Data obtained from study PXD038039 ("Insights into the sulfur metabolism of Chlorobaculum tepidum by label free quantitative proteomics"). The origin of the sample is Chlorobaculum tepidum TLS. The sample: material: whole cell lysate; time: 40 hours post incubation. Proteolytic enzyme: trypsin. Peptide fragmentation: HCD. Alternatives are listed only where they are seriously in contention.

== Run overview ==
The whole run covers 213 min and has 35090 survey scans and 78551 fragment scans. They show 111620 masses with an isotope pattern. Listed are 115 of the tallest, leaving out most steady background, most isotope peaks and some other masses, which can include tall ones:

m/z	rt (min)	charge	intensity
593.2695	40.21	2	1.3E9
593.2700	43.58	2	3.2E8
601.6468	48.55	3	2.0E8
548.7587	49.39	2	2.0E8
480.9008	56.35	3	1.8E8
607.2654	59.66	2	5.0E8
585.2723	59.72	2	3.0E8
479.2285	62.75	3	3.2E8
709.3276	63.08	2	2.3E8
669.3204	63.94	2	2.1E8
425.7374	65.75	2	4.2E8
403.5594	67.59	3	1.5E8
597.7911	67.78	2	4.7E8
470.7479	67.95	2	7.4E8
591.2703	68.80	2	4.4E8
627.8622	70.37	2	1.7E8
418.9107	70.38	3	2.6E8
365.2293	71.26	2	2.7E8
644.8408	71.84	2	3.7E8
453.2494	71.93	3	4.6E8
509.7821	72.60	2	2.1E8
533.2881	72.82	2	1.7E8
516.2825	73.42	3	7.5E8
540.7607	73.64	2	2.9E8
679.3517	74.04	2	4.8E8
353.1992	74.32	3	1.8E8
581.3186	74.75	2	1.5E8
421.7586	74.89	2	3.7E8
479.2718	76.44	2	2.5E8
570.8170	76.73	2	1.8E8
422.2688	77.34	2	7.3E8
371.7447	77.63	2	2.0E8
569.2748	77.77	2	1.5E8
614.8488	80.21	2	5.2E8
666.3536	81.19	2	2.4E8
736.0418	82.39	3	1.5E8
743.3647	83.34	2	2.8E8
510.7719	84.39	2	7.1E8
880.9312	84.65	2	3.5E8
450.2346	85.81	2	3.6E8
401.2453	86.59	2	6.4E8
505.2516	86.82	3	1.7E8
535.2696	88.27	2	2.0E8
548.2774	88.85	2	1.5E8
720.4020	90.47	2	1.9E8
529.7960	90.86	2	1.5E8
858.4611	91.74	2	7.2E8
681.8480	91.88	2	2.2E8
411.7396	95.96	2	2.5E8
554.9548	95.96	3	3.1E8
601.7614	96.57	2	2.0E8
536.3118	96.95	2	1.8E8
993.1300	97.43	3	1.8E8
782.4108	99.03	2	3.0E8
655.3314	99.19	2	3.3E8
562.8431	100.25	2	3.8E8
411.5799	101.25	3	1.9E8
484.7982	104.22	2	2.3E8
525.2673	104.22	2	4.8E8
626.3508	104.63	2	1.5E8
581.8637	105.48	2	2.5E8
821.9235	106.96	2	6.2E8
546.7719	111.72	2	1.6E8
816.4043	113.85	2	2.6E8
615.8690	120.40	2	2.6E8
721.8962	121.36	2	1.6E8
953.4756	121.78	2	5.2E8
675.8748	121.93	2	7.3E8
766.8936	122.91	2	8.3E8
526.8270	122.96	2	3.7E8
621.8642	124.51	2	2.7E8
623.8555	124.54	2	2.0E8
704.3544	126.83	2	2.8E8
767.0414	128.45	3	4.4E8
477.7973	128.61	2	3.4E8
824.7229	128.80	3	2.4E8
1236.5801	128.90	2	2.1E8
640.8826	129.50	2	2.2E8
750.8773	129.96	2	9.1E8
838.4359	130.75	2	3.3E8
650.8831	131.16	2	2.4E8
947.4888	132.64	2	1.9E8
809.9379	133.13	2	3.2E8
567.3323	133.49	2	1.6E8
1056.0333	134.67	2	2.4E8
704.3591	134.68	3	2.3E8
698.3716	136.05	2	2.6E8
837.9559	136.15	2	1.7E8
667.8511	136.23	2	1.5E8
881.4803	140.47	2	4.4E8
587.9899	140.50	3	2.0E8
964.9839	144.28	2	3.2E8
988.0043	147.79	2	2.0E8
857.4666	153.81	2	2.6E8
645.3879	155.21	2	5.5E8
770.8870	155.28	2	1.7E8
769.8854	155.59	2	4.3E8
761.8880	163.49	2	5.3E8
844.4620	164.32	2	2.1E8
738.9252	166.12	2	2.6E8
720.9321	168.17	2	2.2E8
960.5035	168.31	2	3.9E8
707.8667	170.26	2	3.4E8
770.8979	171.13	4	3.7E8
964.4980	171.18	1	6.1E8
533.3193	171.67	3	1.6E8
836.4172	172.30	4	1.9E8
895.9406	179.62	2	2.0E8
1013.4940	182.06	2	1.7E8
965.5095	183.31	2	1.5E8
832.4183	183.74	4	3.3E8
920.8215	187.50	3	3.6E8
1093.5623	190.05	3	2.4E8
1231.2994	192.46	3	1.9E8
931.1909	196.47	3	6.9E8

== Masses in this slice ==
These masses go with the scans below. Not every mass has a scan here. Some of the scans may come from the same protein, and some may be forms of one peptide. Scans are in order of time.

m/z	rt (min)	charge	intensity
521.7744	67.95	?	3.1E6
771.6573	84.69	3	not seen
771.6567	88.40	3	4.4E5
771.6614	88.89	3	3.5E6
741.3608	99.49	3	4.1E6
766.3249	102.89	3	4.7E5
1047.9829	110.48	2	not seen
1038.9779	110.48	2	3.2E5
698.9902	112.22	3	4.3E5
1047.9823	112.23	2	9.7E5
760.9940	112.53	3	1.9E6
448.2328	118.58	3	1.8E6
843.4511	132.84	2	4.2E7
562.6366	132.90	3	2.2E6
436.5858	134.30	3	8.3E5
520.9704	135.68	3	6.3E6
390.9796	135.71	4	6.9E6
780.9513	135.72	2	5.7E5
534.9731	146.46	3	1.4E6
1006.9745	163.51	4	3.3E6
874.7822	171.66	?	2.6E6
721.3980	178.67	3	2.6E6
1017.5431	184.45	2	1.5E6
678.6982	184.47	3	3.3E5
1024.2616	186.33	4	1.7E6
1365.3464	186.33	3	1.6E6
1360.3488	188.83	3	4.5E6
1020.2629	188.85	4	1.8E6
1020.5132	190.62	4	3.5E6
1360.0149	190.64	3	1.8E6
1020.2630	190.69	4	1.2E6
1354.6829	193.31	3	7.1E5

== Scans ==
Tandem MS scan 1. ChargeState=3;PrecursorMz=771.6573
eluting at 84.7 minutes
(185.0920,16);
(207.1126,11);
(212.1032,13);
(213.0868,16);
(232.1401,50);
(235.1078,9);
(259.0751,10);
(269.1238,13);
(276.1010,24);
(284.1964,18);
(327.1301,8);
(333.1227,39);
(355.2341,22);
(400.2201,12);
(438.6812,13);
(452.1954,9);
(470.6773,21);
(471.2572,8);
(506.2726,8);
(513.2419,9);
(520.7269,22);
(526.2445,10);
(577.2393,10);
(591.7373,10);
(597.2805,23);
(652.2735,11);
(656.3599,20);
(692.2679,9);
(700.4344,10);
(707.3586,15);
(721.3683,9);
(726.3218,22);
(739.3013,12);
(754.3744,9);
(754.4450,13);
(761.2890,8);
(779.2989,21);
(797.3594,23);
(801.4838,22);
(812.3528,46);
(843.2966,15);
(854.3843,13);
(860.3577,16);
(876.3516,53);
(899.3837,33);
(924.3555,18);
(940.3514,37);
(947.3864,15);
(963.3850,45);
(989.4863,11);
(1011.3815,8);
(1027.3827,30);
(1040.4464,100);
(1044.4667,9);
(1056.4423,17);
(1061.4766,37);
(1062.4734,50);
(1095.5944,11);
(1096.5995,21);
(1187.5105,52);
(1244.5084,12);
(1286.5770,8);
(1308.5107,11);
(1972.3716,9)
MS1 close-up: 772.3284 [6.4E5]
Match: MAVSHAEAGADFVSPSDM[Oxidation]M[Oxidation]DGR [99%]
Marked peaks: 232.1401 -> y2, 438.6812 -> y8-64^2, 470.6773 -> y8^2, 520.7269 -> b11^2, 526.2445 -> b5, 577.2393 -> y5-64, 597.2805 -> b6, 692.2679 -> y6-64, 726.3218 -> b7, 779.2989 -> y7-64, 797.3594 -> b8, 843.2966 -> y7, 854.3843 -> b9, 876.3516 -> y8-64, 940.3514 -> y8, 963.3850 -> y9-64, 1027.3827 -> y9, 1040.4464 -> b11, 1187.5105 -> b12, 1286.5770 -> b13

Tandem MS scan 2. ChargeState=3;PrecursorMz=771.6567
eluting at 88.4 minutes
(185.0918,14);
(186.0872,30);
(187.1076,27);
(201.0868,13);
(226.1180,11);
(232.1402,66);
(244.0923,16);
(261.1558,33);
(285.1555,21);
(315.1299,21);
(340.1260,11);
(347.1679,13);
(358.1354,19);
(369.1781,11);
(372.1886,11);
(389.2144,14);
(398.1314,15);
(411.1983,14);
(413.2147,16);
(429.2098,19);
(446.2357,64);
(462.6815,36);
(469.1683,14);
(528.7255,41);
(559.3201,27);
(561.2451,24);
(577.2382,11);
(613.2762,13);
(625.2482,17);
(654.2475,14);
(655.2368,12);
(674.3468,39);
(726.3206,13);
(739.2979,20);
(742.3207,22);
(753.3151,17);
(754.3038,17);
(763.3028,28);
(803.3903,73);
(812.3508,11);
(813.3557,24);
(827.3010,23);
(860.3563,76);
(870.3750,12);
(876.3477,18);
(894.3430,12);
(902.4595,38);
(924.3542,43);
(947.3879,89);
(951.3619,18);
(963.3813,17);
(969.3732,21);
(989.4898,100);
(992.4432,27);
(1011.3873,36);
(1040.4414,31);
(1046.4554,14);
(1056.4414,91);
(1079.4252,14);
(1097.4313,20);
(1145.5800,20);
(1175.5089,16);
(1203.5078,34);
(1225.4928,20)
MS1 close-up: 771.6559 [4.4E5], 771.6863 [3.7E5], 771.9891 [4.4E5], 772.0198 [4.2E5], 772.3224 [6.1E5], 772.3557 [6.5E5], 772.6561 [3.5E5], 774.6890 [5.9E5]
Match: M[Oxidation]AVSHAEAGADFVSPSDM[Oxidation]MDGR [50%] or M[Oxidation]AVSHAEAGADFVSPSDMM[Oxidation]DGR [45%]
Marked peaks under the best match: 232.1402 -> y2, 244.0923 -> internal GAD, 315.1299 -> internal AGAD, 347.1679 -> y3, 462.6815 -> y8^2, 528.7255 -> b11^2, 561.2451 -> y5-64, 613.2762 -> b6, 625.2482 -> y5, 742.3207 -> b7, 763.3028 -> y7-64, 813.3557 -> b8, 827.3010 -> y7, 860.3563 -> y8-64, 870.3750 -> b9, 924.3542 -> y8, 947.3879 -> y9-64, 992.4432 -> b11-64, 1011.3873 -> y9, 1046.4554 -> y10-64, 1056.4414 -> b11, 1175.5089 -> a12, 1203.5078 -> b12
Likely interfering peptide: AGYGSGM[Oxidation]GGGTGAGAGVSVEDIGQGGK (3+, m/z 771.69): 261.1558 -> y3, 389.2144 -> y4, 446.2357 -> y5, 559.3201 -> y6, 674.3468 -> y7, 803.3903 -> y8, 902.4595 -> y9, 969.3732 -> b12, 989.4898 -> y10, 1097.4313 -> b14, 1145.5800 -> y12, 1225.4928 -> b16

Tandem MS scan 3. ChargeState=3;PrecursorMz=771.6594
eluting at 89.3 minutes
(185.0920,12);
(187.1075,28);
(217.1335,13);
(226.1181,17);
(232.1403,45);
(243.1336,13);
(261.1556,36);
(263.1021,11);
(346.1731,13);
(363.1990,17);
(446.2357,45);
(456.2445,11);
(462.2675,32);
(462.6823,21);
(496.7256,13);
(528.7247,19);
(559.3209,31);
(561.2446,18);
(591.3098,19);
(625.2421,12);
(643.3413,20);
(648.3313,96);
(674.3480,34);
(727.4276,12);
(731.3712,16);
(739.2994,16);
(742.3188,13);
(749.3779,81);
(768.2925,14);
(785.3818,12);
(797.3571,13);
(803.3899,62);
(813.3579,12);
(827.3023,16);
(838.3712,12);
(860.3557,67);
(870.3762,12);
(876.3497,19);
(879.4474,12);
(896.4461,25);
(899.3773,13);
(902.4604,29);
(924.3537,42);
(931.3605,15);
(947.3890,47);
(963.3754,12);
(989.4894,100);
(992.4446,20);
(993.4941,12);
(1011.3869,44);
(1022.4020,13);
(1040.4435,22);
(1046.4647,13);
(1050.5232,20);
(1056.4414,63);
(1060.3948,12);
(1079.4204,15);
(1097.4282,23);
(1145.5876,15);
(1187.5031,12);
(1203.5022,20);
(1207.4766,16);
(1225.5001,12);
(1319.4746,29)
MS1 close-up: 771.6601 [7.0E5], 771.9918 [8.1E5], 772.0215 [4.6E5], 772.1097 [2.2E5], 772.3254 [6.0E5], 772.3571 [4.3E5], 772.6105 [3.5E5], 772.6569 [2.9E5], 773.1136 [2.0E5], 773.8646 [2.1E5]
Match: M[Oxidation]AVSHAEAGADFVSPSDM[Oxidation]MDGR [50%] or M[Oxidation]AVSHAEAGADFVSPSDMM[Oxidation]DGR [40%]
Marked peaks under the best match: 232.1403 -> y2, 462.6823 -> y8^2, 528.7247 -> b11^2, 561.2446 -> y5-64, 625.2421 -> y5, 742.3188 -> b7, 813.3579 -> b8, 827.3023 -> y7, 860.3557 -> y8-64, 870.3762 -> b9, 924.3537 -> y8, 947.3890 -> y9-64, 992.4446 -> b11-64, 1011.3869 -> y9, 1056.4414 -> b11, 1203.5022 -> b12
Likely interfering peptide: AGYGSGM[Oxidation]GGGTGAGAGVSVEDIGQGGK (3+, m/z 771.69): 261.1556 -> y3, 446.2357 -> y5, 559.3209 -> y6, 674.3480 -> y7, 803.3899 -> y8, 902.4604 -> y9, 989.4894 -> y10, 1097.4282 -> b14

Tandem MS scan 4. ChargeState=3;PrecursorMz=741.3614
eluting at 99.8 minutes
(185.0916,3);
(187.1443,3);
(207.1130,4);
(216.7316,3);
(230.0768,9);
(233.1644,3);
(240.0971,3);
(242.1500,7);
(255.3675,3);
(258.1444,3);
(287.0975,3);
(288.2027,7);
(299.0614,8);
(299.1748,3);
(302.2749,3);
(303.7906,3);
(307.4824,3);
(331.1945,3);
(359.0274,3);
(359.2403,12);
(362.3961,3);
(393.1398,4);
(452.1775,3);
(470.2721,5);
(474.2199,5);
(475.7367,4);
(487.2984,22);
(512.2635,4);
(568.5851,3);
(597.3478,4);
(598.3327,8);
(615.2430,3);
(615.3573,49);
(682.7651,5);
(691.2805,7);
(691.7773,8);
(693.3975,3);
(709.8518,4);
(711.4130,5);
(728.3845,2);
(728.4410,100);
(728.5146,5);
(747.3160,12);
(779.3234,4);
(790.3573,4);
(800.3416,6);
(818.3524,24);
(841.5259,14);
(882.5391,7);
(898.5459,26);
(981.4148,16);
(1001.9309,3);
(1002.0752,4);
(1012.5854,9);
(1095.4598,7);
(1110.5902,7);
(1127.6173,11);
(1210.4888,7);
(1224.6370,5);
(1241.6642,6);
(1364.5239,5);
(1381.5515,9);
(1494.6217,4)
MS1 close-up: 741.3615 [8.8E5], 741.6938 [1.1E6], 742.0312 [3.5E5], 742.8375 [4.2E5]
Match: KTEDGSEAYNDNGILQQAIR [99%]
Marked peaks: 230.0768 -> internal ND, 242.1500 -> internal LQ, 287.0975 -> internal DNG, 288.2027 -> y2, 331.1945 -> a3, 359.2403 -> y3, 393.1398 -> internal YND, 470.2721 -> y4-17, 474.2199 -> b4, 487.2984 -> y4, 598.3327 -> y5-17, 615.3573 -> y5, 682.7651 -> b13-17^2, 691.2805 -> b13^2, 691.7773 -> b13^2 M+1, 711.4130 -> y6-17, 728.4410 -> y6, 747.3160 -> b7, 790.3573 -> a8, 800.3416 -> b8-18, 818.3524 -> b8, 841.5259 -> y7, 898.5459 -> y8, 981.4148 -> b9, 1012.5854 -> y9, 1095.4598 -> b10, 1110.5902 -> y10-17, 1127.6173 -> y10, 1210.4888 -> b11, 1224.6370 -> y11-17, 1241.6642 -> y11, 1364.5239 -> b13-17, 1381.5515 -> b13, 1494.6217 -> b14

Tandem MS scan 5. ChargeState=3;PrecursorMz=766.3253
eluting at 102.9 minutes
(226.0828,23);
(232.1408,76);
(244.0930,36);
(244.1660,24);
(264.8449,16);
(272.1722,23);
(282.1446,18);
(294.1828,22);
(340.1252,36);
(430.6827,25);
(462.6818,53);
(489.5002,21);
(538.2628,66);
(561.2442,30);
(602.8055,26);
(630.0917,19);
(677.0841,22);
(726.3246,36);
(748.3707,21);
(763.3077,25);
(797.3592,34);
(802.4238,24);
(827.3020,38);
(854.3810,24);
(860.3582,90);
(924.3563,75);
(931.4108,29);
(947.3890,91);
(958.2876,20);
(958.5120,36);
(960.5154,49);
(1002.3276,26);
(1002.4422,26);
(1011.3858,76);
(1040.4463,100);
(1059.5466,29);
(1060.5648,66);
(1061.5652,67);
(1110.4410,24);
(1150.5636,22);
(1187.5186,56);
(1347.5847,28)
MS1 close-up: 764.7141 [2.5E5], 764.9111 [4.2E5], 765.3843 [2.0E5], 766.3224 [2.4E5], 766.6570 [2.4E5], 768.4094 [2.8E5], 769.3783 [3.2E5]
Relative to scan 1, the neutral mass is about 16.00 Da lighter. Recurring here: scan 1's b7, b8, b9, b11, b12 and y2. Shifted by that mass, divided by the ion's charge: scan 1's y7 to 827.3020, y8 to 924.3563, y8^2 to 462.6818, y9 to 1011.3858.
Match: MAVSHAEAGADFVSPSDM[Oxidation]MDGR [55%] or MAVSHAEAGADFVSPSDMM[Oxidation]DGR [35%]
Marked peaks under the best match: 232.1408 -> y2, 244.0930 -> internal GAD, 430.6827 -> y8-64^2, 462.6818 -> y8^2, 561.2442 -> y5-64, 726.3246 -> b7, 763.3077 -> y7-64, 797.3592 -> b8, 827.3020 -> y7, 854.3810 -> b9, 860.3582 -> y8-64, 924.3563 -> y8, 947.3890 -> y9-64, 1011.3858 -> y9, 1040.4463 -> b11, 1187.5186 -> b12

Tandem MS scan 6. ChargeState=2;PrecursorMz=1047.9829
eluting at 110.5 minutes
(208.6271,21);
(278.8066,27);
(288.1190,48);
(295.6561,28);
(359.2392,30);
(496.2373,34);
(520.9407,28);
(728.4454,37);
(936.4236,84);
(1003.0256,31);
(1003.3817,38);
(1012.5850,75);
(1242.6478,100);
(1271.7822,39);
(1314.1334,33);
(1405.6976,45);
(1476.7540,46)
Compared with scan 4, the neutral mass is about 127.11 Da lighter. The peaks in common include that scan's y3, y6 and y9.
Match: TEDGSEAYN[Deamidated]DNGILQQAIR [80%] or anything else [20%]
Marked peaks: 288.1190 -> internal SEA, 359.2392 -> y3, 728.4454 -> y6, 1012.5850 -> y9, 1242.6478 -> y11, 1405.6976 -> y12, 1476.7540 -> y13

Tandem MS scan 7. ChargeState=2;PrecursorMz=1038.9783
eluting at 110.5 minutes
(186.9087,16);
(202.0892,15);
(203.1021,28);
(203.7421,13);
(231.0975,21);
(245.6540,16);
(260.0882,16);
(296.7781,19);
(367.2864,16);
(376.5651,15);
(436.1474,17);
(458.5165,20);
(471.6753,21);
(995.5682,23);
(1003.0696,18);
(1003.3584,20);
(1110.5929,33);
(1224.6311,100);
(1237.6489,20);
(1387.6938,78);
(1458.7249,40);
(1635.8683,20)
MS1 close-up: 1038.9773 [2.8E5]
Match: TEDGSEAYNDN[Ammonia-loss]GILQQAIR [20%] or TEDGSEAYNDNGILQ[Ammonia-loss]QAIR [10%] or TEDGSEAYNDNGILQQ[Ammonia-loss]AIR [10%] or anything else [60%]
Marked peaks under the best match: 203.1021 -> a2, 231.0975 -> b2, 260.0882 -> internal DGS, 995.5682 -> y9, 1110.5929 -> y10, 1224.6311 -> y11, 1387.6938 -> y12, 1458.7249 -> y13

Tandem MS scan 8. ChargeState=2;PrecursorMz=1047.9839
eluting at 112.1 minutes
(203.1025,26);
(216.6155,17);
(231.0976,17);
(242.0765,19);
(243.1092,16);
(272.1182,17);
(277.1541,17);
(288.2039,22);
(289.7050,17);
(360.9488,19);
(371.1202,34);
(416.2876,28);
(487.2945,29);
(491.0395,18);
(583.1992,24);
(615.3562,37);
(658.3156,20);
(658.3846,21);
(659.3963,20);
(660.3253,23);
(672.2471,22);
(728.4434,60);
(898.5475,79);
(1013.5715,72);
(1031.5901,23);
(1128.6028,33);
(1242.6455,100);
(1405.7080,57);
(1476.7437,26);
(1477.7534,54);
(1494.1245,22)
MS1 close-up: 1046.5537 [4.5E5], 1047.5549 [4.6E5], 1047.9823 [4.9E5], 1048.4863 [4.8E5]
Compared with scan 4, the neutral mass is about 127.11 Da lighter. Shared peaks include that scan's y2, y4, y5, y6 and y8.
Match: TEDGSEAYNDN[Deamidated]GILQQAIR [99%]
Marked peaks: 203.1025 -> a2, 231.0976 -> b2, 288.2039 -> y2, 487.2945 -> y4, 615.3562 -> y5, 672.2471 -> b7-18, 728.4434 -> y6, 898.5475 -> y8, 1013.5715 -> y9, 1128.6028 -> y10, 1242.6455 -> y11, 1405.7080 -> y12, 1476.7437 -> y13

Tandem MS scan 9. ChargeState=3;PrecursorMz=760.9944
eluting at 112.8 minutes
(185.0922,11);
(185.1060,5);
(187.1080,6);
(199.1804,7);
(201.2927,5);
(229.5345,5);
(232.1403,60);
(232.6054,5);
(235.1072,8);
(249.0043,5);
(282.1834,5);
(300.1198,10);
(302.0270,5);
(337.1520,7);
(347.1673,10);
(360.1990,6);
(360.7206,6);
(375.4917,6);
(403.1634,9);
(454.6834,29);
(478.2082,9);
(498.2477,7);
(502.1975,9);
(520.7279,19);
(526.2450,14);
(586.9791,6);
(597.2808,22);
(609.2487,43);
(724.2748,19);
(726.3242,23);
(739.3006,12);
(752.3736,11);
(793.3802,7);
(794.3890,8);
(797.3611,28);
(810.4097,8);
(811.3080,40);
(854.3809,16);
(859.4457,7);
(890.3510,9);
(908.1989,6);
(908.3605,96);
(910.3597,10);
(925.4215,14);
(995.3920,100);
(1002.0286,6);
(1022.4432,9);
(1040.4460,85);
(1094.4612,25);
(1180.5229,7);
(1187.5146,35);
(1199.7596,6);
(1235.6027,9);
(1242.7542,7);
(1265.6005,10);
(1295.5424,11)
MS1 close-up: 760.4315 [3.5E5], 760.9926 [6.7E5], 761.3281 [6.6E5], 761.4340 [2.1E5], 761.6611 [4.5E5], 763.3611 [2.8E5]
Relative to scan 1, this peptide measures about 31.99 Da lighter. Shared peaks include that scan's b6, b7, b8, b9, b11, b11^2, b12 and y2. Moved by the same mass, divided by the ion's charge: that scan's y7 to 811.3080, y8 to 908.3605, y8^2 to 454.6834, y9 to 995.3920.
Match: MAVSHAEAGADFVSPSDMMDGR [99%]
Marked peaks: 185.0922 -> internal SP, 187.1080 -> internal VS, 232.1403 -> y2, 300.1198 -> internal PSD, 347.1673 -> y3, 454.6834 -> y8^2, 478.2082 -> y4, 498.2477 -> a5, 520.7279 -> b11^2, 526.2450 -> b5, 597.2808 -> b6, 609.2487 -> y5, 724.2748 -> y6, 726.3242 -> b7, 797.3611 -> b8, 811.3080 -> y7, 854.3809 -> b9, 890.3510 -> y8-18, 908.3605 -> y8, 925.4215 -> b10, 995.3920 -> y9, 1022.4432 -> b11-18, 1040.4460 -> b11, 1094.4612 -> y10, 1187.5146 -> b12

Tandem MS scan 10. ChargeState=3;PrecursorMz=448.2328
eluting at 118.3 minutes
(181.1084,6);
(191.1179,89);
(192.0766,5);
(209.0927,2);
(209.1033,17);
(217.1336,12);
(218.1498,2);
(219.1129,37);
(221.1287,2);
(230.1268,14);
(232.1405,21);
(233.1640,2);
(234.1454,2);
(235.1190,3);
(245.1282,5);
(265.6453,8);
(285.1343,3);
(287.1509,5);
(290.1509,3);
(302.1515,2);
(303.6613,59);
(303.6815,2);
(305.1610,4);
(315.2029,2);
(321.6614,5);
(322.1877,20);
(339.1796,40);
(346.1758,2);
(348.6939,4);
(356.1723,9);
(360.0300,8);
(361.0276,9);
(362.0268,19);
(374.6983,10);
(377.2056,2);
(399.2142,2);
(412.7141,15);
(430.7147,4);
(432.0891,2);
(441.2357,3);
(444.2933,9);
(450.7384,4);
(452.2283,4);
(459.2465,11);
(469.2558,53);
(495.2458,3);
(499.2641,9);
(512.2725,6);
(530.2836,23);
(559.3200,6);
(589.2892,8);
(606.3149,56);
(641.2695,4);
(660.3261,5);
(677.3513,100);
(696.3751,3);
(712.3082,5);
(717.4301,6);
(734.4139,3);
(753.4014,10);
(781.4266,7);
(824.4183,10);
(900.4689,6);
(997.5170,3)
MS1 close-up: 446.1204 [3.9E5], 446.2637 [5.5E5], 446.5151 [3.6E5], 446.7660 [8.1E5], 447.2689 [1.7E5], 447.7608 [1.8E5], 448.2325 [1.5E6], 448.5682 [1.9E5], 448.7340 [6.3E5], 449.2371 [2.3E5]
Match: PFTPFGHDGLVR [80%] or anything else [20%]
Marked peaks: 217.1336 -> a2, 245.1282 -> b2, 346.1758 -> b3, 348.6939 -> y6^2, 377.2056 -> y7^2, 444.2933 -> y4, 450.7384 -> y8^2, 499.2641 -> y9^2, 559.3200 -> y5, 696.3751 -> y6, 753.4014 -> y7, 900.4689 -> y8, 997.5170 -> y9

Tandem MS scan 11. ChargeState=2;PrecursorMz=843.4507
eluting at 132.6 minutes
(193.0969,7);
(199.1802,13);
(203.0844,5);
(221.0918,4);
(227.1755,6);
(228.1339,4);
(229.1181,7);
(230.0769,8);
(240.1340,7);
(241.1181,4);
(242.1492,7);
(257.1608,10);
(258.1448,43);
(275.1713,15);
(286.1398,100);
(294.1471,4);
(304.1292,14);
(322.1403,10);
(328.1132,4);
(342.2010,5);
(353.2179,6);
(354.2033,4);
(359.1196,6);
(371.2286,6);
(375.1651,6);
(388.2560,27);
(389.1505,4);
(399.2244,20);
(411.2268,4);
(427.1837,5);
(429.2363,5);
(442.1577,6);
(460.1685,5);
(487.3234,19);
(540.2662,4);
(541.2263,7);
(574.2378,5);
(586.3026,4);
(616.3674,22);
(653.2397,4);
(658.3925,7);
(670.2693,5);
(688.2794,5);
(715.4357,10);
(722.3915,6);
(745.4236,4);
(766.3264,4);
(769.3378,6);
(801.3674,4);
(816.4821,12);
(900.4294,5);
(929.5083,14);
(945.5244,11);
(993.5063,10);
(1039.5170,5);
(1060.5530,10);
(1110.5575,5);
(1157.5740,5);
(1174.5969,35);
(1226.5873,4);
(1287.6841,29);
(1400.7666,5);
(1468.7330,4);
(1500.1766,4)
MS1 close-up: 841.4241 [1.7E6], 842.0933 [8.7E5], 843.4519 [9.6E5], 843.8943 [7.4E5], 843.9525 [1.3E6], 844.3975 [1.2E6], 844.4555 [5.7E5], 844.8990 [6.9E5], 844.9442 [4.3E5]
Match: DGIILNDETVEVLQK [99%]
Marked peaks: 199.1802 -> internal II-28, 227.1755 -> internal II, 228.1339 -> internal LN, 229.1181 -> internal VE, 230.0769 -> internal ND, 242.1492 -> internal LQ, 257.1608 -> y2-18, 258.1448 -> a3, 275.1713 -> y2, 286.1398 -> b3, 342.2010 -> internal EVL, 359.1196 -> internal NDE, 371.2286 -> y3-17, 388.2560 -> y3, 399.2244 -> b4, 429.2363 -> internal TVEV, 460.1685 -> internal NDET, 487.3234 -> y4, 616.3674 -> y5, 715.4357 -> y6, 816.4821 -> y7, 945.5244 -> y8, 1060.5530 -> y9, 1157.5740 -> y10-17, 1174.5969 -> y10, 1287.6841 -> y11, 1400.7666 -> y12

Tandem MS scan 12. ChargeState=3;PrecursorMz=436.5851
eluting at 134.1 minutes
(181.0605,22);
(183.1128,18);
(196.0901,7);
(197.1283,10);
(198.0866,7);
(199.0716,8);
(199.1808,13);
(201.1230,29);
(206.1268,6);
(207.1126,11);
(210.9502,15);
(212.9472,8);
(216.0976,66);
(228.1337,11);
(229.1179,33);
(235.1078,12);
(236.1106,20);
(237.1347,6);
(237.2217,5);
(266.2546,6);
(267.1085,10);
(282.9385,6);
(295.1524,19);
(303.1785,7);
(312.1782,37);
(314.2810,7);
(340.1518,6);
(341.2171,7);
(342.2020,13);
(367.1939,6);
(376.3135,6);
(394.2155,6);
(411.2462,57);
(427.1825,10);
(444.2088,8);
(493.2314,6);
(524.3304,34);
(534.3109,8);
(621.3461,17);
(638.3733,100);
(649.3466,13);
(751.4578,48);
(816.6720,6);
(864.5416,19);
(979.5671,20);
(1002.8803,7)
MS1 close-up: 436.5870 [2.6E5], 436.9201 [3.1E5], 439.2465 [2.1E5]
Match: SQLDLLNIVHR [99%]
Marked peaks: 198.0866 -> b2-18, 199.0716 -> b2-17, 201.1230 -> internal LD-28, 206.1268 -> y3^2, 216.0976 -> b2, 228.1337 -> internal LN, 229.1179 -> internal LD, 237.1347 -> internal VH, 295.1524 -> y2-17, 312.1782 -> y2, 341.2171 -> internal LLN, 342.2020 -> internal LDL, 394.2155 -> y3-17, 411.2462 -> y3, 427.1825 -> b4-17, 444.2088 -> b4, 524.3304 -> y4, 621.3461 -> y5-17, 638.3733 -> y5, 751.4578 -> y6, 864.5416 -> y7, 979.5671 -> y8

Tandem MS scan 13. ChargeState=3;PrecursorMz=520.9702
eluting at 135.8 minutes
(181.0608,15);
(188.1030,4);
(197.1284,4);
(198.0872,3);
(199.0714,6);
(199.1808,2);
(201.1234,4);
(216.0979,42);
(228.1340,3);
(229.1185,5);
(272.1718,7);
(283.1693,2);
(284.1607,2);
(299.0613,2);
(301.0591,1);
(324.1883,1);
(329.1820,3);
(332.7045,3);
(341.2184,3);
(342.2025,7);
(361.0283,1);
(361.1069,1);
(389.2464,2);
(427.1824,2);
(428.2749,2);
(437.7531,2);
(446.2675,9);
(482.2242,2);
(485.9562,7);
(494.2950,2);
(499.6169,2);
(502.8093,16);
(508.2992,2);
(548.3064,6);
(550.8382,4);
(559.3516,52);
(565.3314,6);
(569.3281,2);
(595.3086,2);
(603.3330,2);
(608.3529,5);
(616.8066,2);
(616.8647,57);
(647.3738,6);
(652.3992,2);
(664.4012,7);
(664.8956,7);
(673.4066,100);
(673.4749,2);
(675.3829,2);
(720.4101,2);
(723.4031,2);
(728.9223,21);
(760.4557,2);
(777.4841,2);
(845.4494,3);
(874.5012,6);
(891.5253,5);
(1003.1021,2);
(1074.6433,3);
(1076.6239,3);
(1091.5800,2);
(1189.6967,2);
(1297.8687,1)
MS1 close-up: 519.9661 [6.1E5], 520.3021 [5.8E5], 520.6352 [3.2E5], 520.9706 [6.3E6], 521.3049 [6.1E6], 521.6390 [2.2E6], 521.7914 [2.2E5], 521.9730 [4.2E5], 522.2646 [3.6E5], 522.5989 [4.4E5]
Against scan 12, the neutral mass is about 253.16 Da heavier. Recurring here: scan 12's b2. Moved by the same mass, divided by the ion's charge: that scan's y2 to 565.3314 (y4 here), y3 to 664.4012 (y5 here), y3^2 to 332.7045 (y5^2 here), y4 to 777.4841 (y6 here), y5 to 891.5253 (y7 here).
Match: SQLDLLNIVHRPR [99%]
Marked peaks: 188.1030 -> a2, 198.0872 -> b2-18, 199.0714 -> b2-17, 201.1234 -> internal LD-28, 216.0979 -> b2, 228.1340 -> internal LN, 229.1185 -> internal LD, 272.1718 -> y2, 283.1693 -> y4^2, 324.1883 -> y5-17^2, 329.1820 -> b3, 332.7045 -> y5^2, 341.2184 -> internal LLN, 342.2025 -> internal LDL, 389.2464 -> y6^2, 427.1824 -> b4-17, 428.2749 -> y3, 437.7531 -> y7-17^2, 446.2675 -> y7^2, 494.2950 -> y8-17^2, 502.8093 -> y8^2, 548.3064 -> y4-17, 550.8382 -> y9-17^2, 559.3516 -> y9^2, 565.3314 -> y4, 608.3529 -> y10-17^2, 616.8647 -> y10^2, 647.3738 -> y5-17, 664.4012 -> y5, 664.8956 -> y11-17^2, 673.4066 -> y11^2, 728.9223 -> y12-17^2, 760.4557 -> y6-17, 777.4841 -> y6, 874.5012 -> y7-17, 891.5253 -> y7

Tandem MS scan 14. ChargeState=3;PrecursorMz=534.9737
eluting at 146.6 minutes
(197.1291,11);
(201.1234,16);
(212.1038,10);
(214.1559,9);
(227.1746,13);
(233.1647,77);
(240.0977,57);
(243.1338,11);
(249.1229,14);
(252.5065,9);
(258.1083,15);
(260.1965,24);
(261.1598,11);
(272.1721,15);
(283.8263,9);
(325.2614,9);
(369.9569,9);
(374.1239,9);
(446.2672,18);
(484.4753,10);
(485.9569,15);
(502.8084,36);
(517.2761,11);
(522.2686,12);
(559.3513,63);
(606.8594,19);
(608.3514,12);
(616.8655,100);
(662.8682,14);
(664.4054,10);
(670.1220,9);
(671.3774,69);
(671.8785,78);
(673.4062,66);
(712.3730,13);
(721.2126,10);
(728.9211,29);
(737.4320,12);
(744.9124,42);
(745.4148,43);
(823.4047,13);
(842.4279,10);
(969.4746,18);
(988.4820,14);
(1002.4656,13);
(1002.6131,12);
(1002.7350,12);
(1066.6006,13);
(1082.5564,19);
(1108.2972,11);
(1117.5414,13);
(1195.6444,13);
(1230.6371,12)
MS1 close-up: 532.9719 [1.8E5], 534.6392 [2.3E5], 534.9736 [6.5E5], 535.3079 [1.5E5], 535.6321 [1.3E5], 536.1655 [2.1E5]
Against scan 13, this peptide measures about 42.01 Da heavier. Shared peaks include scan 13's y2, y5, y7^2, y8^2, y9^2, y10^2 and y11^2. Moved by the same mass: scan 13's b2 to 258.1083.
Match: [Acetyl]-SQLDLLNIVHRPR [99%]
Marked peaks: 240.0977 -> b2-18, 258.1083 -> b2, 272.1721 -> y2, 446.2672 -> y7^2, 502.8084 -> y8^2, 559.3513 -> y9^2, 608.3514 -> y10-17^2, 616.8655 -> y10^2, 664.4054 -> y5, 673.4062 -> y11^2, 728.9211 -> y12-17^2, 737.4320 -> y12^2

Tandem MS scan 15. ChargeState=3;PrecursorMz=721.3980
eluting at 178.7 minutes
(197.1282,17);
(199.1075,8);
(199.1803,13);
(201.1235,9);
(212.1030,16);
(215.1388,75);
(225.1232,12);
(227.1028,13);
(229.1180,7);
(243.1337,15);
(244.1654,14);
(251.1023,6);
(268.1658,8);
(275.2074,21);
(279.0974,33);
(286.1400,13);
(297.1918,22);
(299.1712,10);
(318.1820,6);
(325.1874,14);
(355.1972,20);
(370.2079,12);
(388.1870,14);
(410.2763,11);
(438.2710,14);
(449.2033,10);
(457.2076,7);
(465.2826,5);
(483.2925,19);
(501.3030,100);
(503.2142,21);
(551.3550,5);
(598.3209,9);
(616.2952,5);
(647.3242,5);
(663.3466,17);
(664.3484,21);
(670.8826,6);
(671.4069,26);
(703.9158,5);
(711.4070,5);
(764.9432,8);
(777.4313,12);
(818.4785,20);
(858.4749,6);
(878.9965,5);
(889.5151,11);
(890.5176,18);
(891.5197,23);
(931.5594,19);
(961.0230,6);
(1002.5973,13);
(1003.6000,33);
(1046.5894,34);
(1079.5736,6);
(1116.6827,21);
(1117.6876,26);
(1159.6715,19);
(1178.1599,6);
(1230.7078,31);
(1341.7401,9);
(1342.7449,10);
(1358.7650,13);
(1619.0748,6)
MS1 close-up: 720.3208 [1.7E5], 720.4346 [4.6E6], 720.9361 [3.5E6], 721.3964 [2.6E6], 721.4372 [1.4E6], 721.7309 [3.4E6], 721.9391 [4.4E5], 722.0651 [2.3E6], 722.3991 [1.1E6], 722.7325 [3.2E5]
Match: ELYDLGIQAIDLFGIPEKK [99%]
Marked peaks: 199.1075 -> internal PE-28, 201.1235 -> internal DL-28, 215.1388 -> a2, 225.1232 -> b2-18, 227.1028 -> internal PE, 229.1180 -> internal DL, 243.1337 -> b2, 251.1023 -> internal YD-28, 268.1658 -> internal GIP, 275.2074 -> y2, 279.0974 -> internal YD, 286.1400 -> internal DLG, 299.1712 -> internal GIQ, 318.1820 -> internal LFG, 355.1972 -> internal PEK, 370.2079 -> internal GIQA, 388.1870 -> b3-18, 449.2033 -> internal YDLG, 483.2925 -> y4-18, 501.3030 -> y4, 503.2142 -> b4-18, 616.2952 -> b5-18, 670.8826 -> y12-18^2, 671.4069 -> y6, 764.9432 -> y14^2, 818.4785 -> y7, 878.9965 -> y16^2, 931.5594 -> y8, 1046.5894 -> y9, 1159.6715 -> y10, 1230.7078 -> y11, 1341.7401 -> y12-17, 1342.7449 -> y12-17 M+1, 1358.7650 -> y12
Likely interfering peptide: GPGLIILIPYIDR (2+, m/z 720.43): 212.1030 -> b3, 325.1874 -> b4, 438.2710 -> b5, 551.3550 -> b6, 663.3466 -> y5, 889.5151 -> y7, 1002.5973 -> y8

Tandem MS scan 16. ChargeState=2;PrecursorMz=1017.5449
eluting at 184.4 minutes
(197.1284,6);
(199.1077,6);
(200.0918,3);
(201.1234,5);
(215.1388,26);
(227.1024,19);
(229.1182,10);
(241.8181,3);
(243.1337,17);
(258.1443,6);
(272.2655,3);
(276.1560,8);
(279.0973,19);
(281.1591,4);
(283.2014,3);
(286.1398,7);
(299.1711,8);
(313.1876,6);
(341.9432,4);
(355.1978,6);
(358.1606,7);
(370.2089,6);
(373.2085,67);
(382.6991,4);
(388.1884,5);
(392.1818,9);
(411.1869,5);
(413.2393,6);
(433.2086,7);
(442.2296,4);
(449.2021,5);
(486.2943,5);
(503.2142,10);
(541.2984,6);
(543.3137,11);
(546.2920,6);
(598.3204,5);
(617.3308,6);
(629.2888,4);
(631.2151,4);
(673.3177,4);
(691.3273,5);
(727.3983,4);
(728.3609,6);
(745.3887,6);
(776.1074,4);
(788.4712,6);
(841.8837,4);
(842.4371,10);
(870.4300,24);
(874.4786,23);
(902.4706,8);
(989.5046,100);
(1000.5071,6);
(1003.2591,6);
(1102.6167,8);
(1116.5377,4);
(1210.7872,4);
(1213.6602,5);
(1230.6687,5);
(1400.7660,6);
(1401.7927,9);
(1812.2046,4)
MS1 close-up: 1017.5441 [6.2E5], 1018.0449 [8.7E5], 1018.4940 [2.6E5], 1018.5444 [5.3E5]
Against scan 15, the neutral mass is about 128.10 Da lighter. Shared peaks include scan 15's b2. Shifted by that mass: that scan's y4 to 373.2085 (y3 here), y6 to 543.3137 (y5 here), y11 to 1102.6167 (y10 here), y12 to 1230.6687 (y11 here).
Match: ELYDLGIQAIDLFGIPEK [99%]
Marked peaks: 215.1388 -> a2, 243.1337 -> b2, 258.1443 -> y2-18, 276.1560 -> y2, 286.1398 -> internal DLG, 299.1711 -> internal GIQ, 313.1876 -> internal IQA, 355.1978 -> y3-18, 370.2089 -> internal GIQA, 373.2085 -> y3, 388.1884 -> b3-18, 392.1818 -> internal LYD, 413.2393 -> internal AIDL, 433.2086 -> internal DLFG, 449.2021 -> internal YDLG, 486.2943 -> y4, 503.2142 -> b4-18, 543.3137 -> y5, 673.3177 -> b6-18, 691.3273 -> b6, 1102.6167 -> y10, 1213.6602 -> y11-17, 1230.6687 -> y11, 1400.7660 -> y13

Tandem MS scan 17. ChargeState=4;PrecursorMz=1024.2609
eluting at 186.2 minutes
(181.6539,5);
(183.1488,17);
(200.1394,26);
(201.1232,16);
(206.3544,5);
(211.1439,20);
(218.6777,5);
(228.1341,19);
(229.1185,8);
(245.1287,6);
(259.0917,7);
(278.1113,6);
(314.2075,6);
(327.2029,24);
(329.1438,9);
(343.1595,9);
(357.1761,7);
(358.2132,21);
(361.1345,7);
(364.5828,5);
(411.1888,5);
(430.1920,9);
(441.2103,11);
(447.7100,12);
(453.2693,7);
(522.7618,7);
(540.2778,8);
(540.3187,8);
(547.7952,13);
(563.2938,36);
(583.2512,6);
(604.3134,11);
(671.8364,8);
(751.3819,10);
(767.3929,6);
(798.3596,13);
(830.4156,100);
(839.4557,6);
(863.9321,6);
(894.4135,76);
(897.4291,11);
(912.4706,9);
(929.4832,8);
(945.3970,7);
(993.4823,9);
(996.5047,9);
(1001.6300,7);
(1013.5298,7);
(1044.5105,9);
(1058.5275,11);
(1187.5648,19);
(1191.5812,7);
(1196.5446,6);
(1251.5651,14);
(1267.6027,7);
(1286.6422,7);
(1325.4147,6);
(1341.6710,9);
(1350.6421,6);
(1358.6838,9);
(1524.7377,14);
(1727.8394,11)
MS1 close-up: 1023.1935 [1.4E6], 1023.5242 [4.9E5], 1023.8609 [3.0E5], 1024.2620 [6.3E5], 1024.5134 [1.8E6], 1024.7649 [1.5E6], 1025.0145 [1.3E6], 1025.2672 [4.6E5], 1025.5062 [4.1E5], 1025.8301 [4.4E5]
Match: NLVQENTLTVNDLVFPLFVM[Oxidation]PGTNAVEEVPSM[Oxidation]PGSFR [90%]
Marked peaks: 200.1394 -> a2, 228.1341 -> b2, 314.2075 -> internal LTV, 327.2029 -> b3, 329.1438 -> internal VND, 343.1595 -> internal NDL, 357.1761 -> internal VQE, 358.2132 -> internal FPL, 430.1920 -> internal TVND, 441.2103 -> internal PGTNA, 447.7100 -> y8^2, 540.2778 -> internal PGTNAV, 563.2938 -> y5, 604.3134 -> internal PLFVM[Oxidation], 830.4156 -> y8-64, 894.4135 -> y8, 912.4706 -> b8, 929.4832 -> y9-64, 993.4823 -> y9, 996.5047 -> b9-17, 1013.5298 -> b9, 1058.5275 -> y10-64, 1187.5648 -> y11-64, 1251.5651 -> y11, 1286.6422 -> y12-64, 1341.6710 -> b12, 1350.6421 -> y12

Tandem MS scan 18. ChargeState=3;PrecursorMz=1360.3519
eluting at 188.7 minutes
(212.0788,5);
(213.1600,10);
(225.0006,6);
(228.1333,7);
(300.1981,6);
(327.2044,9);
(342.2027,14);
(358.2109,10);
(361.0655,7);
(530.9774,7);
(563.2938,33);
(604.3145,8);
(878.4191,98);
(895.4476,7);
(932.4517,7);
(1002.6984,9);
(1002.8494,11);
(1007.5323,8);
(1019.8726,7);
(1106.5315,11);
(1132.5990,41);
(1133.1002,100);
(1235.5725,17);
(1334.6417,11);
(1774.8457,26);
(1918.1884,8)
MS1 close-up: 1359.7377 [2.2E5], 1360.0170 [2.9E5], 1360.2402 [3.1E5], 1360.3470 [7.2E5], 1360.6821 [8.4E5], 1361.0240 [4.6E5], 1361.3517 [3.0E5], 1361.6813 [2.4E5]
Match: NLVQENTLTVNDLVFPLFVM[Oxidation]PGTNAVEEVPSMPGSFR selected as M+1 [55%] or anything else [45%]
Marked peaks: 213.1600 -> internal LV, 228.1333 -> b2, 327.2044 -> b3, 358.2109 -> internal FPL, 563.2938 -> y5, 604.3145 -> internal PLFVM[Oxidation], 878.4191 -> y8, 895.4476 -> b8-17, 1106.5315 -> y10, 1235.5725 -> y11, 1334.6417 -> y12, 1774.8457 -> y17

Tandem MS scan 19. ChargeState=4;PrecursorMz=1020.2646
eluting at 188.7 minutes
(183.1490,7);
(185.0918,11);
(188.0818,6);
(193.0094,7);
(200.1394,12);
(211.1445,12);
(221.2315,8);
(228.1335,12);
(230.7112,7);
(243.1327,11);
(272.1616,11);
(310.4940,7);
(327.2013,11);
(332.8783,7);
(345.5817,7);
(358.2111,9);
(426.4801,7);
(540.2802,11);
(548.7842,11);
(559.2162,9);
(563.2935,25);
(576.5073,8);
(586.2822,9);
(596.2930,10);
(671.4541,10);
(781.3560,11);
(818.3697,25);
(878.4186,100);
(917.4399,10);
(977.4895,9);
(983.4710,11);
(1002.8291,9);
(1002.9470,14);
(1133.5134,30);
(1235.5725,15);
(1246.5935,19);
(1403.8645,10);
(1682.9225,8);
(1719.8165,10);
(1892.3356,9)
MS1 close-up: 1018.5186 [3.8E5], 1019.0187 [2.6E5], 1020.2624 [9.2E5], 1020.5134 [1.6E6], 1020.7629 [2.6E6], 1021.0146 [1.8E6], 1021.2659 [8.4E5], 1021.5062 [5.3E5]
Compared with scan 17, the neutral mass is about 15.99 Da lighter. Recurring here: scan 17's b2, b3 and y5. Moved by the same mass: scan 17's y8 to 878.4186, y9 to 977.4895, y11 to 1235.5725.
Match: NLVQENTLTVNDLVFPLFVM[Oxidation]PGTNAVEEVPSMPGSFR [60%] or anything else [40%]
Marked peaks: 200.1394 -> a2, 228.1335 -> b2, 327.2013 -> b3, 358.2111 -> internal FPL, 540.2802 -> internal PGTNAV, 563.2935 -> y5, 781.3560 -> y7, 878.4186 -> y8, 977.4895 -> y9, 1235.5725 -> y11

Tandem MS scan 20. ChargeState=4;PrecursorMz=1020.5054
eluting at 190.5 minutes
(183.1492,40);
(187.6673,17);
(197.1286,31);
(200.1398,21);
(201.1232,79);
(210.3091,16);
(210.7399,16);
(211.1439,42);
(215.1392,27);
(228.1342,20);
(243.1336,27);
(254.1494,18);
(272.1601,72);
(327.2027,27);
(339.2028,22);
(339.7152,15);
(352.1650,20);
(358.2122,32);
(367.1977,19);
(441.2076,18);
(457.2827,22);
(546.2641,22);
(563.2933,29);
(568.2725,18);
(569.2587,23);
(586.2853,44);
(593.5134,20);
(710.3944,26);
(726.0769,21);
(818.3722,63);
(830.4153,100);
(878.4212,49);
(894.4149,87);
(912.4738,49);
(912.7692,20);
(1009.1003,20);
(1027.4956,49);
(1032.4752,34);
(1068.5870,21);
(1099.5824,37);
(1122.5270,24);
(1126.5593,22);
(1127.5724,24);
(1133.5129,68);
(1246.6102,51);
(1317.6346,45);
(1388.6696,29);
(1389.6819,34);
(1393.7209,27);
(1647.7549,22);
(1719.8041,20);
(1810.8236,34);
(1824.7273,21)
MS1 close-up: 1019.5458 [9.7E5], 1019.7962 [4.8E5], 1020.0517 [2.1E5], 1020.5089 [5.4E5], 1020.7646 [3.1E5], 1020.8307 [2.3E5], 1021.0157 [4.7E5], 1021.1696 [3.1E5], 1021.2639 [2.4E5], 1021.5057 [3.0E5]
Match: NLVQENTLTVNDLVFPLFVMPGTN[Deamidated]AVEEVPSM[Oxidation]PGSFR [25%] or NLVQENTLTVN[Deamidated]DLVFPLFVMPGTNAVEEVPSM[Oxidation]PGSFR [25%] or NLVQEN[Deamidated]TLTVNDLVFPLFVMPGTNAVEEVPSM[Oxidation]PGSFR [5%] or anything else [45%]
Marked peaks under the best match: 200.1398 -> a2, 228.1342 -> b2, 327.2027 -> b3, 546.2641 -> y5-17, 563.2933 -> y5, 830.4153 -> y8-64, 894.4149 -> y8, 912.4738 -> b8, 1122.5270 -> y10

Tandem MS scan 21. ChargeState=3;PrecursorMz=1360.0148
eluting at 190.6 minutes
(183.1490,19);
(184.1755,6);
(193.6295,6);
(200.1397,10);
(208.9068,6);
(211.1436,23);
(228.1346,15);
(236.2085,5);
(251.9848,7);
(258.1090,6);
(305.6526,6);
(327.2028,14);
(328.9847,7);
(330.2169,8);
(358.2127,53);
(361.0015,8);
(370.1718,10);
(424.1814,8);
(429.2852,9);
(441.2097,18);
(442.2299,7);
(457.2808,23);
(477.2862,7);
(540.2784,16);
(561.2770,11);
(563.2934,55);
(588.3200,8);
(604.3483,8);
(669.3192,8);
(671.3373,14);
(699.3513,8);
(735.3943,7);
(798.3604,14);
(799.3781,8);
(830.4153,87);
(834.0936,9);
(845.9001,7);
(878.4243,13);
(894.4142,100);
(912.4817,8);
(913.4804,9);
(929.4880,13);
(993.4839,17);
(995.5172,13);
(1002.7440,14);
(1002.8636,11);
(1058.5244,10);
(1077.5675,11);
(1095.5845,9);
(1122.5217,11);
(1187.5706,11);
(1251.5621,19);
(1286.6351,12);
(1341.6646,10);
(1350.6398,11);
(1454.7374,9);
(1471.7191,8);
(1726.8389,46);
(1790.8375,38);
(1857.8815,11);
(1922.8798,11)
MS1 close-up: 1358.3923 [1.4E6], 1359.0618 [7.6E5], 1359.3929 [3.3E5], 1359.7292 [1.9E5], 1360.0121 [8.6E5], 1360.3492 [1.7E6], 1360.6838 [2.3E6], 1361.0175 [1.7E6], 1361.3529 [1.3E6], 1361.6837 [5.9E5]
Relative to scan 17, the neutral mass is about 15.99 Da lighter. Shared peaks include scan 17's b3, b8, b12, y5, y8, y9, y11 and y12.
Match: NLVQENTLTVNDLVFPLFVMPGTNAVEEVPSM[Oxidation]PGSFR [90%]
Marked peaks: 200.1397 -> a2, 228.1346 -> b2, 327.2028 -> b3, 358.2127 -> internal FPL, 370.1718 -> internal PGTN, 441.2097 -> internal PGTNA, 442.2299 -> internal VNDL, 457.2808 -> internal LVFP, 540.2784 -> internal PGTNAV, 563.2934 -> y5, 588.3200 -> internal PLFVM, 830.4153 -> y8-64, 894.4142 -> y8, 912.4817 -> b8, 929.4880 -> y9-64, 993.4839 -> y9, 995.5172 -> b9-18, 1058.5244 -> y10-64, 1122.5217 -> y10, 1187.5706 -> y11-64, 1251.5621 -> y11, 1286.6351 -> y12-64, 1341.6646 -> b12, 1350.6398 -> y12, 1454.7374 -> b13, 1471.7191 -> y14-64, 1726.8389 -> y17-64, 1790.8375 -> y17, 1857.8815 -> y18-64

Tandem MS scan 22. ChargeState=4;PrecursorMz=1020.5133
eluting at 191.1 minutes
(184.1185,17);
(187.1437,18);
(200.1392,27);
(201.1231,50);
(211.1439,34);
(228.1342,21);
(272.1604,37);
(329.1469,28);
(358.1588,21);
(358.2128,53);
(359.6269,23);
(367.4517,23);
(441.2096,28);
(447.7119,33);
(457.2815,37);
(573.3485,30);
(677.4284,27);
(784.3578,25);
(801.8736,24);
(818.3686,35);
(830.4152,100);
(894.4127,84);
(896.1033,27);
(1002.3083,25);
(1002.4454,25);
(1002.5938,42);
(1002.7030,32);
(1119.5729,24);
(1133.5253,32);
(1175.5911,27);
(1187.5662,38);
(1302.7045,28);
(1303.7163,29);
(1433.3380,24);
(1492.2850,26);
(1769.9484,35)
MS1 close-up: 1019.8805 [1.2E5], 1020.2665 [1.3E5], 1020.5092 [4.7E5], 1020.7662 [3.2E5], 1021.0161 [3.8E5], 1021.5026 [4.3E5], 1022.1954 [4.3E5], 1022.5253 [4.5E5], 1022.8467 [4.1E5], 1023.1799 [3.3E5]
Match: NLVQENTLTVNDLVFPLFVMPGTNAVEEVPSM[Oxidation]PGSFR selected as M+1 [45%] or NLVQENTLTVNDLVFPLFVMPGTNAVEEVPSMP[Oxidation]GSFR selected as M+1 [5%] or anything else [50%]
Marked peaks under the best match: 200.1392 -> a2, 228.1342 -> b2, 447.7119 -> y8^2, 830.4152 -> y8-64, 894.4127 -> y8, 1002.4454 -> y19-17^2, 1187.5662 -> y11-64

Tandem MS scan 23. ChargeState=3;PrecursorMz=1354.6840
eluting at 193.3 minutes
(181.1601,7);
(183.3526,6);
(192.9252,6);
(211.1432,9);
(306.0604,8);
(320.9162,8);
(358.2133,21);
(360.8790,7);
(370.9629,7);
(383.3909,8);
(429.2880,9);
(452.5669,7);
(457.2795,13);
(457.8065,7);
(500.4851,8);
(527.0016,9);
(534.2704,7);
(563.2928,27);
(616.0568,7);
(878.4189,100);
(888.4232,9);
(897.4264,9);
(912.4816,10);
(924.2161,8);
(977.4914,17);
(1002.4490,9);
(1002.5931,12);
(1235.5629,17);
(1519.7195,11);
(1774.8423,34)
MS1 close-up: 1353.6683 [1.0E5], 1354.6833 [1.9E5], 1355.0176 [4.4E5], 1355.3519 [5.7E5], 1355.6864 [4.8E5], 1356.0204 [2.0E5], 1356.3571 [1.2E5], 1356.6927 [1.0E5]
Compared with scan 21, this peptide measures about 15.99 Da lighter. Recurring here: that scan's b8 and y5. Moved by the same mass: that scan's y8 to 878.4189, y9 to 977.4914, y11 to 1235.5629, y17 to 1774.8423.
Match: NLVQENTLTVNDLVFPLFVMPGTNAVEEVPSMPGSFR [60%] or anything else [40%]
Marked peaks: 211.1432 -> internal PL, 358.2133 -> internal FPL, 457.2795 -> internal LVFP, 563.2928 -> y5, 878.4189 -> y8, 912.4816 -> b8, 977.4914 -> y9, 1235.5629 -> y11, 1519.7195 -> y14, 1774.8423 -> y17

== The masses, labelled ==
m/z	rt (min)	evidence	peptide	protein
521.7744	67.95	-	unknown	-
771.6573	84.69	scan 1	MAVSHAEAGADFVSPSDM[Oxidation]M[Oxidation]DGR	hemB
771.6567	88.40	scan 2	M[Oxidation]AVSHAEAGADFVSPSDM[Oxidation]MDGR (site uncertain)	hemB
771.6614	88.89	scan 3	M[Oxidation]AVSHAEAGADFVSPSDM[Oxidation]MDGR (site uncertain)	hemB
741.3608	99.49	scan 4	KTEDGSEAYNDNGILQQAIR	hemB
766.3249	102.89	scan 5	MAVSHAEAGADFVSPSDM[Oxidation]MDGR (site uncertain)	hemB
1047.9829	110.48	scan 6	TEDGSEAYN[Deamidated]DNGILQQAIR (uncertain)	hemB, if the peptide is right
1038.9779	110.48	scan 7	TEDGSEAYNDN[Ammonia-loss]GILQQAIR (only a guess)	hemB, if the peptide is right
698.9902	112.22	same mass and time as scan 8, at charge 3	TEDGSEAYNDN[Deamidated]GILQQAIR	hemB
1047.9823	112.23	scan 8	TEDGSEAYNDN[Deamidated]GILQQAIR	hemB
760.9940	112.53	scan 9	MAVSHAEAGADFVSPSDMMDGR	hemB
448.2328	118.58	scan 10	PFTPFGHDGLVR (uncertain)	hemB, if the peptide is right
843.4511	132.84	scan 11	DGIILNDETVEVLQK	hemB
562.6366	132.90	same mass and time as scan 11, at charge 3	DGIILNDETVEVLQK	hemB
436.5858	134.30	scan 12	SQLDLLNIVHR	hemB
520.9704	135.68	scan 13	SQLDLLNIVHRPR	hemB
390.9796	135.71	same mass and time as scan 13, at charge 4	SQLDLLNIVHRPR	hemB
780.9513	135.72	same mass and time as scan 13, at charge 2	SQLDLLNIVHRPR	hemB
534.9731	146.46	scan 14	[Acetyl]-SQLDLLNIVHRPR	hemB
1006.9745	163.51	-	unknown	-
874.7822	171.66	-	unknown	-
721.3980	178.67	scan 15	ELYDLGIQAIDLFGIPEKK	hemB
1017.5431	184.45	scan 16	ELYDLGIQAIDLFGIPEK	hemB
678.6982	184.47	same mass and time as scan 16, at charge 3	ELYDLGIQAIDLFGIPEK	hemB
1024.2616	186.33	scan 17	NLVQENTLTVNDLVFPLFVM[Oxidation]PGTNAVEEVPSM[Oxidation]PGSFR	hemB
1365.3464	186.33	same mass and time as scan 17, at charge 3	NLVQENTLTVNDLVFPLFVM[Oxidation]PGTNAVEEVPSM[Oxidation]PGSFR	hemB
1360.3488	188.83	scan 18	NLVQENTLTVNDLVFPLFVM[Oxidation]PGTNAVEEVPSMPGSFR selected as M+1 (uncertain)	hemB, if the peptide is right
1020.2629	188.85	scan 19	NLVQENTLTVNDLVFPLFVM[Oxidation]PGTNAVEEVPSMPGSFR (uncertain)	hemB, if the peptide is right
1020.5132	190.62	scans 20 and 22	NLVQENTLTVNDLVFPLFVMPGTNAVEEVPSM[Oxidation]PGSFR selected as M+1 (only a guess)	hemB, if the peptide is right
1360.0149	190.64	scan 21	NLVQENTLTVNDLVFPLFVMPGTNAVEEVPSM[Oxidation]PGSFR	hemB
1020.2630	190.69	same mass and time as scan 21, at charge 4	NLVQENTLTVNDLVFPLFVMPGTNAVEEVPSM[Oxidation]PGSFR	hemB
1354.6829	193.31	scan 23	NLVQENTLTVNDLVFPLFVMPGTNAVEEVPSMPGSFR (uncertain)	hemB, if the peptide is right

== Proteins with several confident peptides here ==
- Scans 1, 2, 3, 4, 5, 8, 9, 11, 12, 13, 14, 15, 16, 17 and 21: 9 peptides of Delta-aminolevulinic acid dehydratase (hemB, Q8KCJ0). These scans cover residues 2-14, 24-60, 72-109 and 140-176 of its 328 residues. Scans 6, 7, 10, 18, 19, 20, 22 and 23 may belong here too.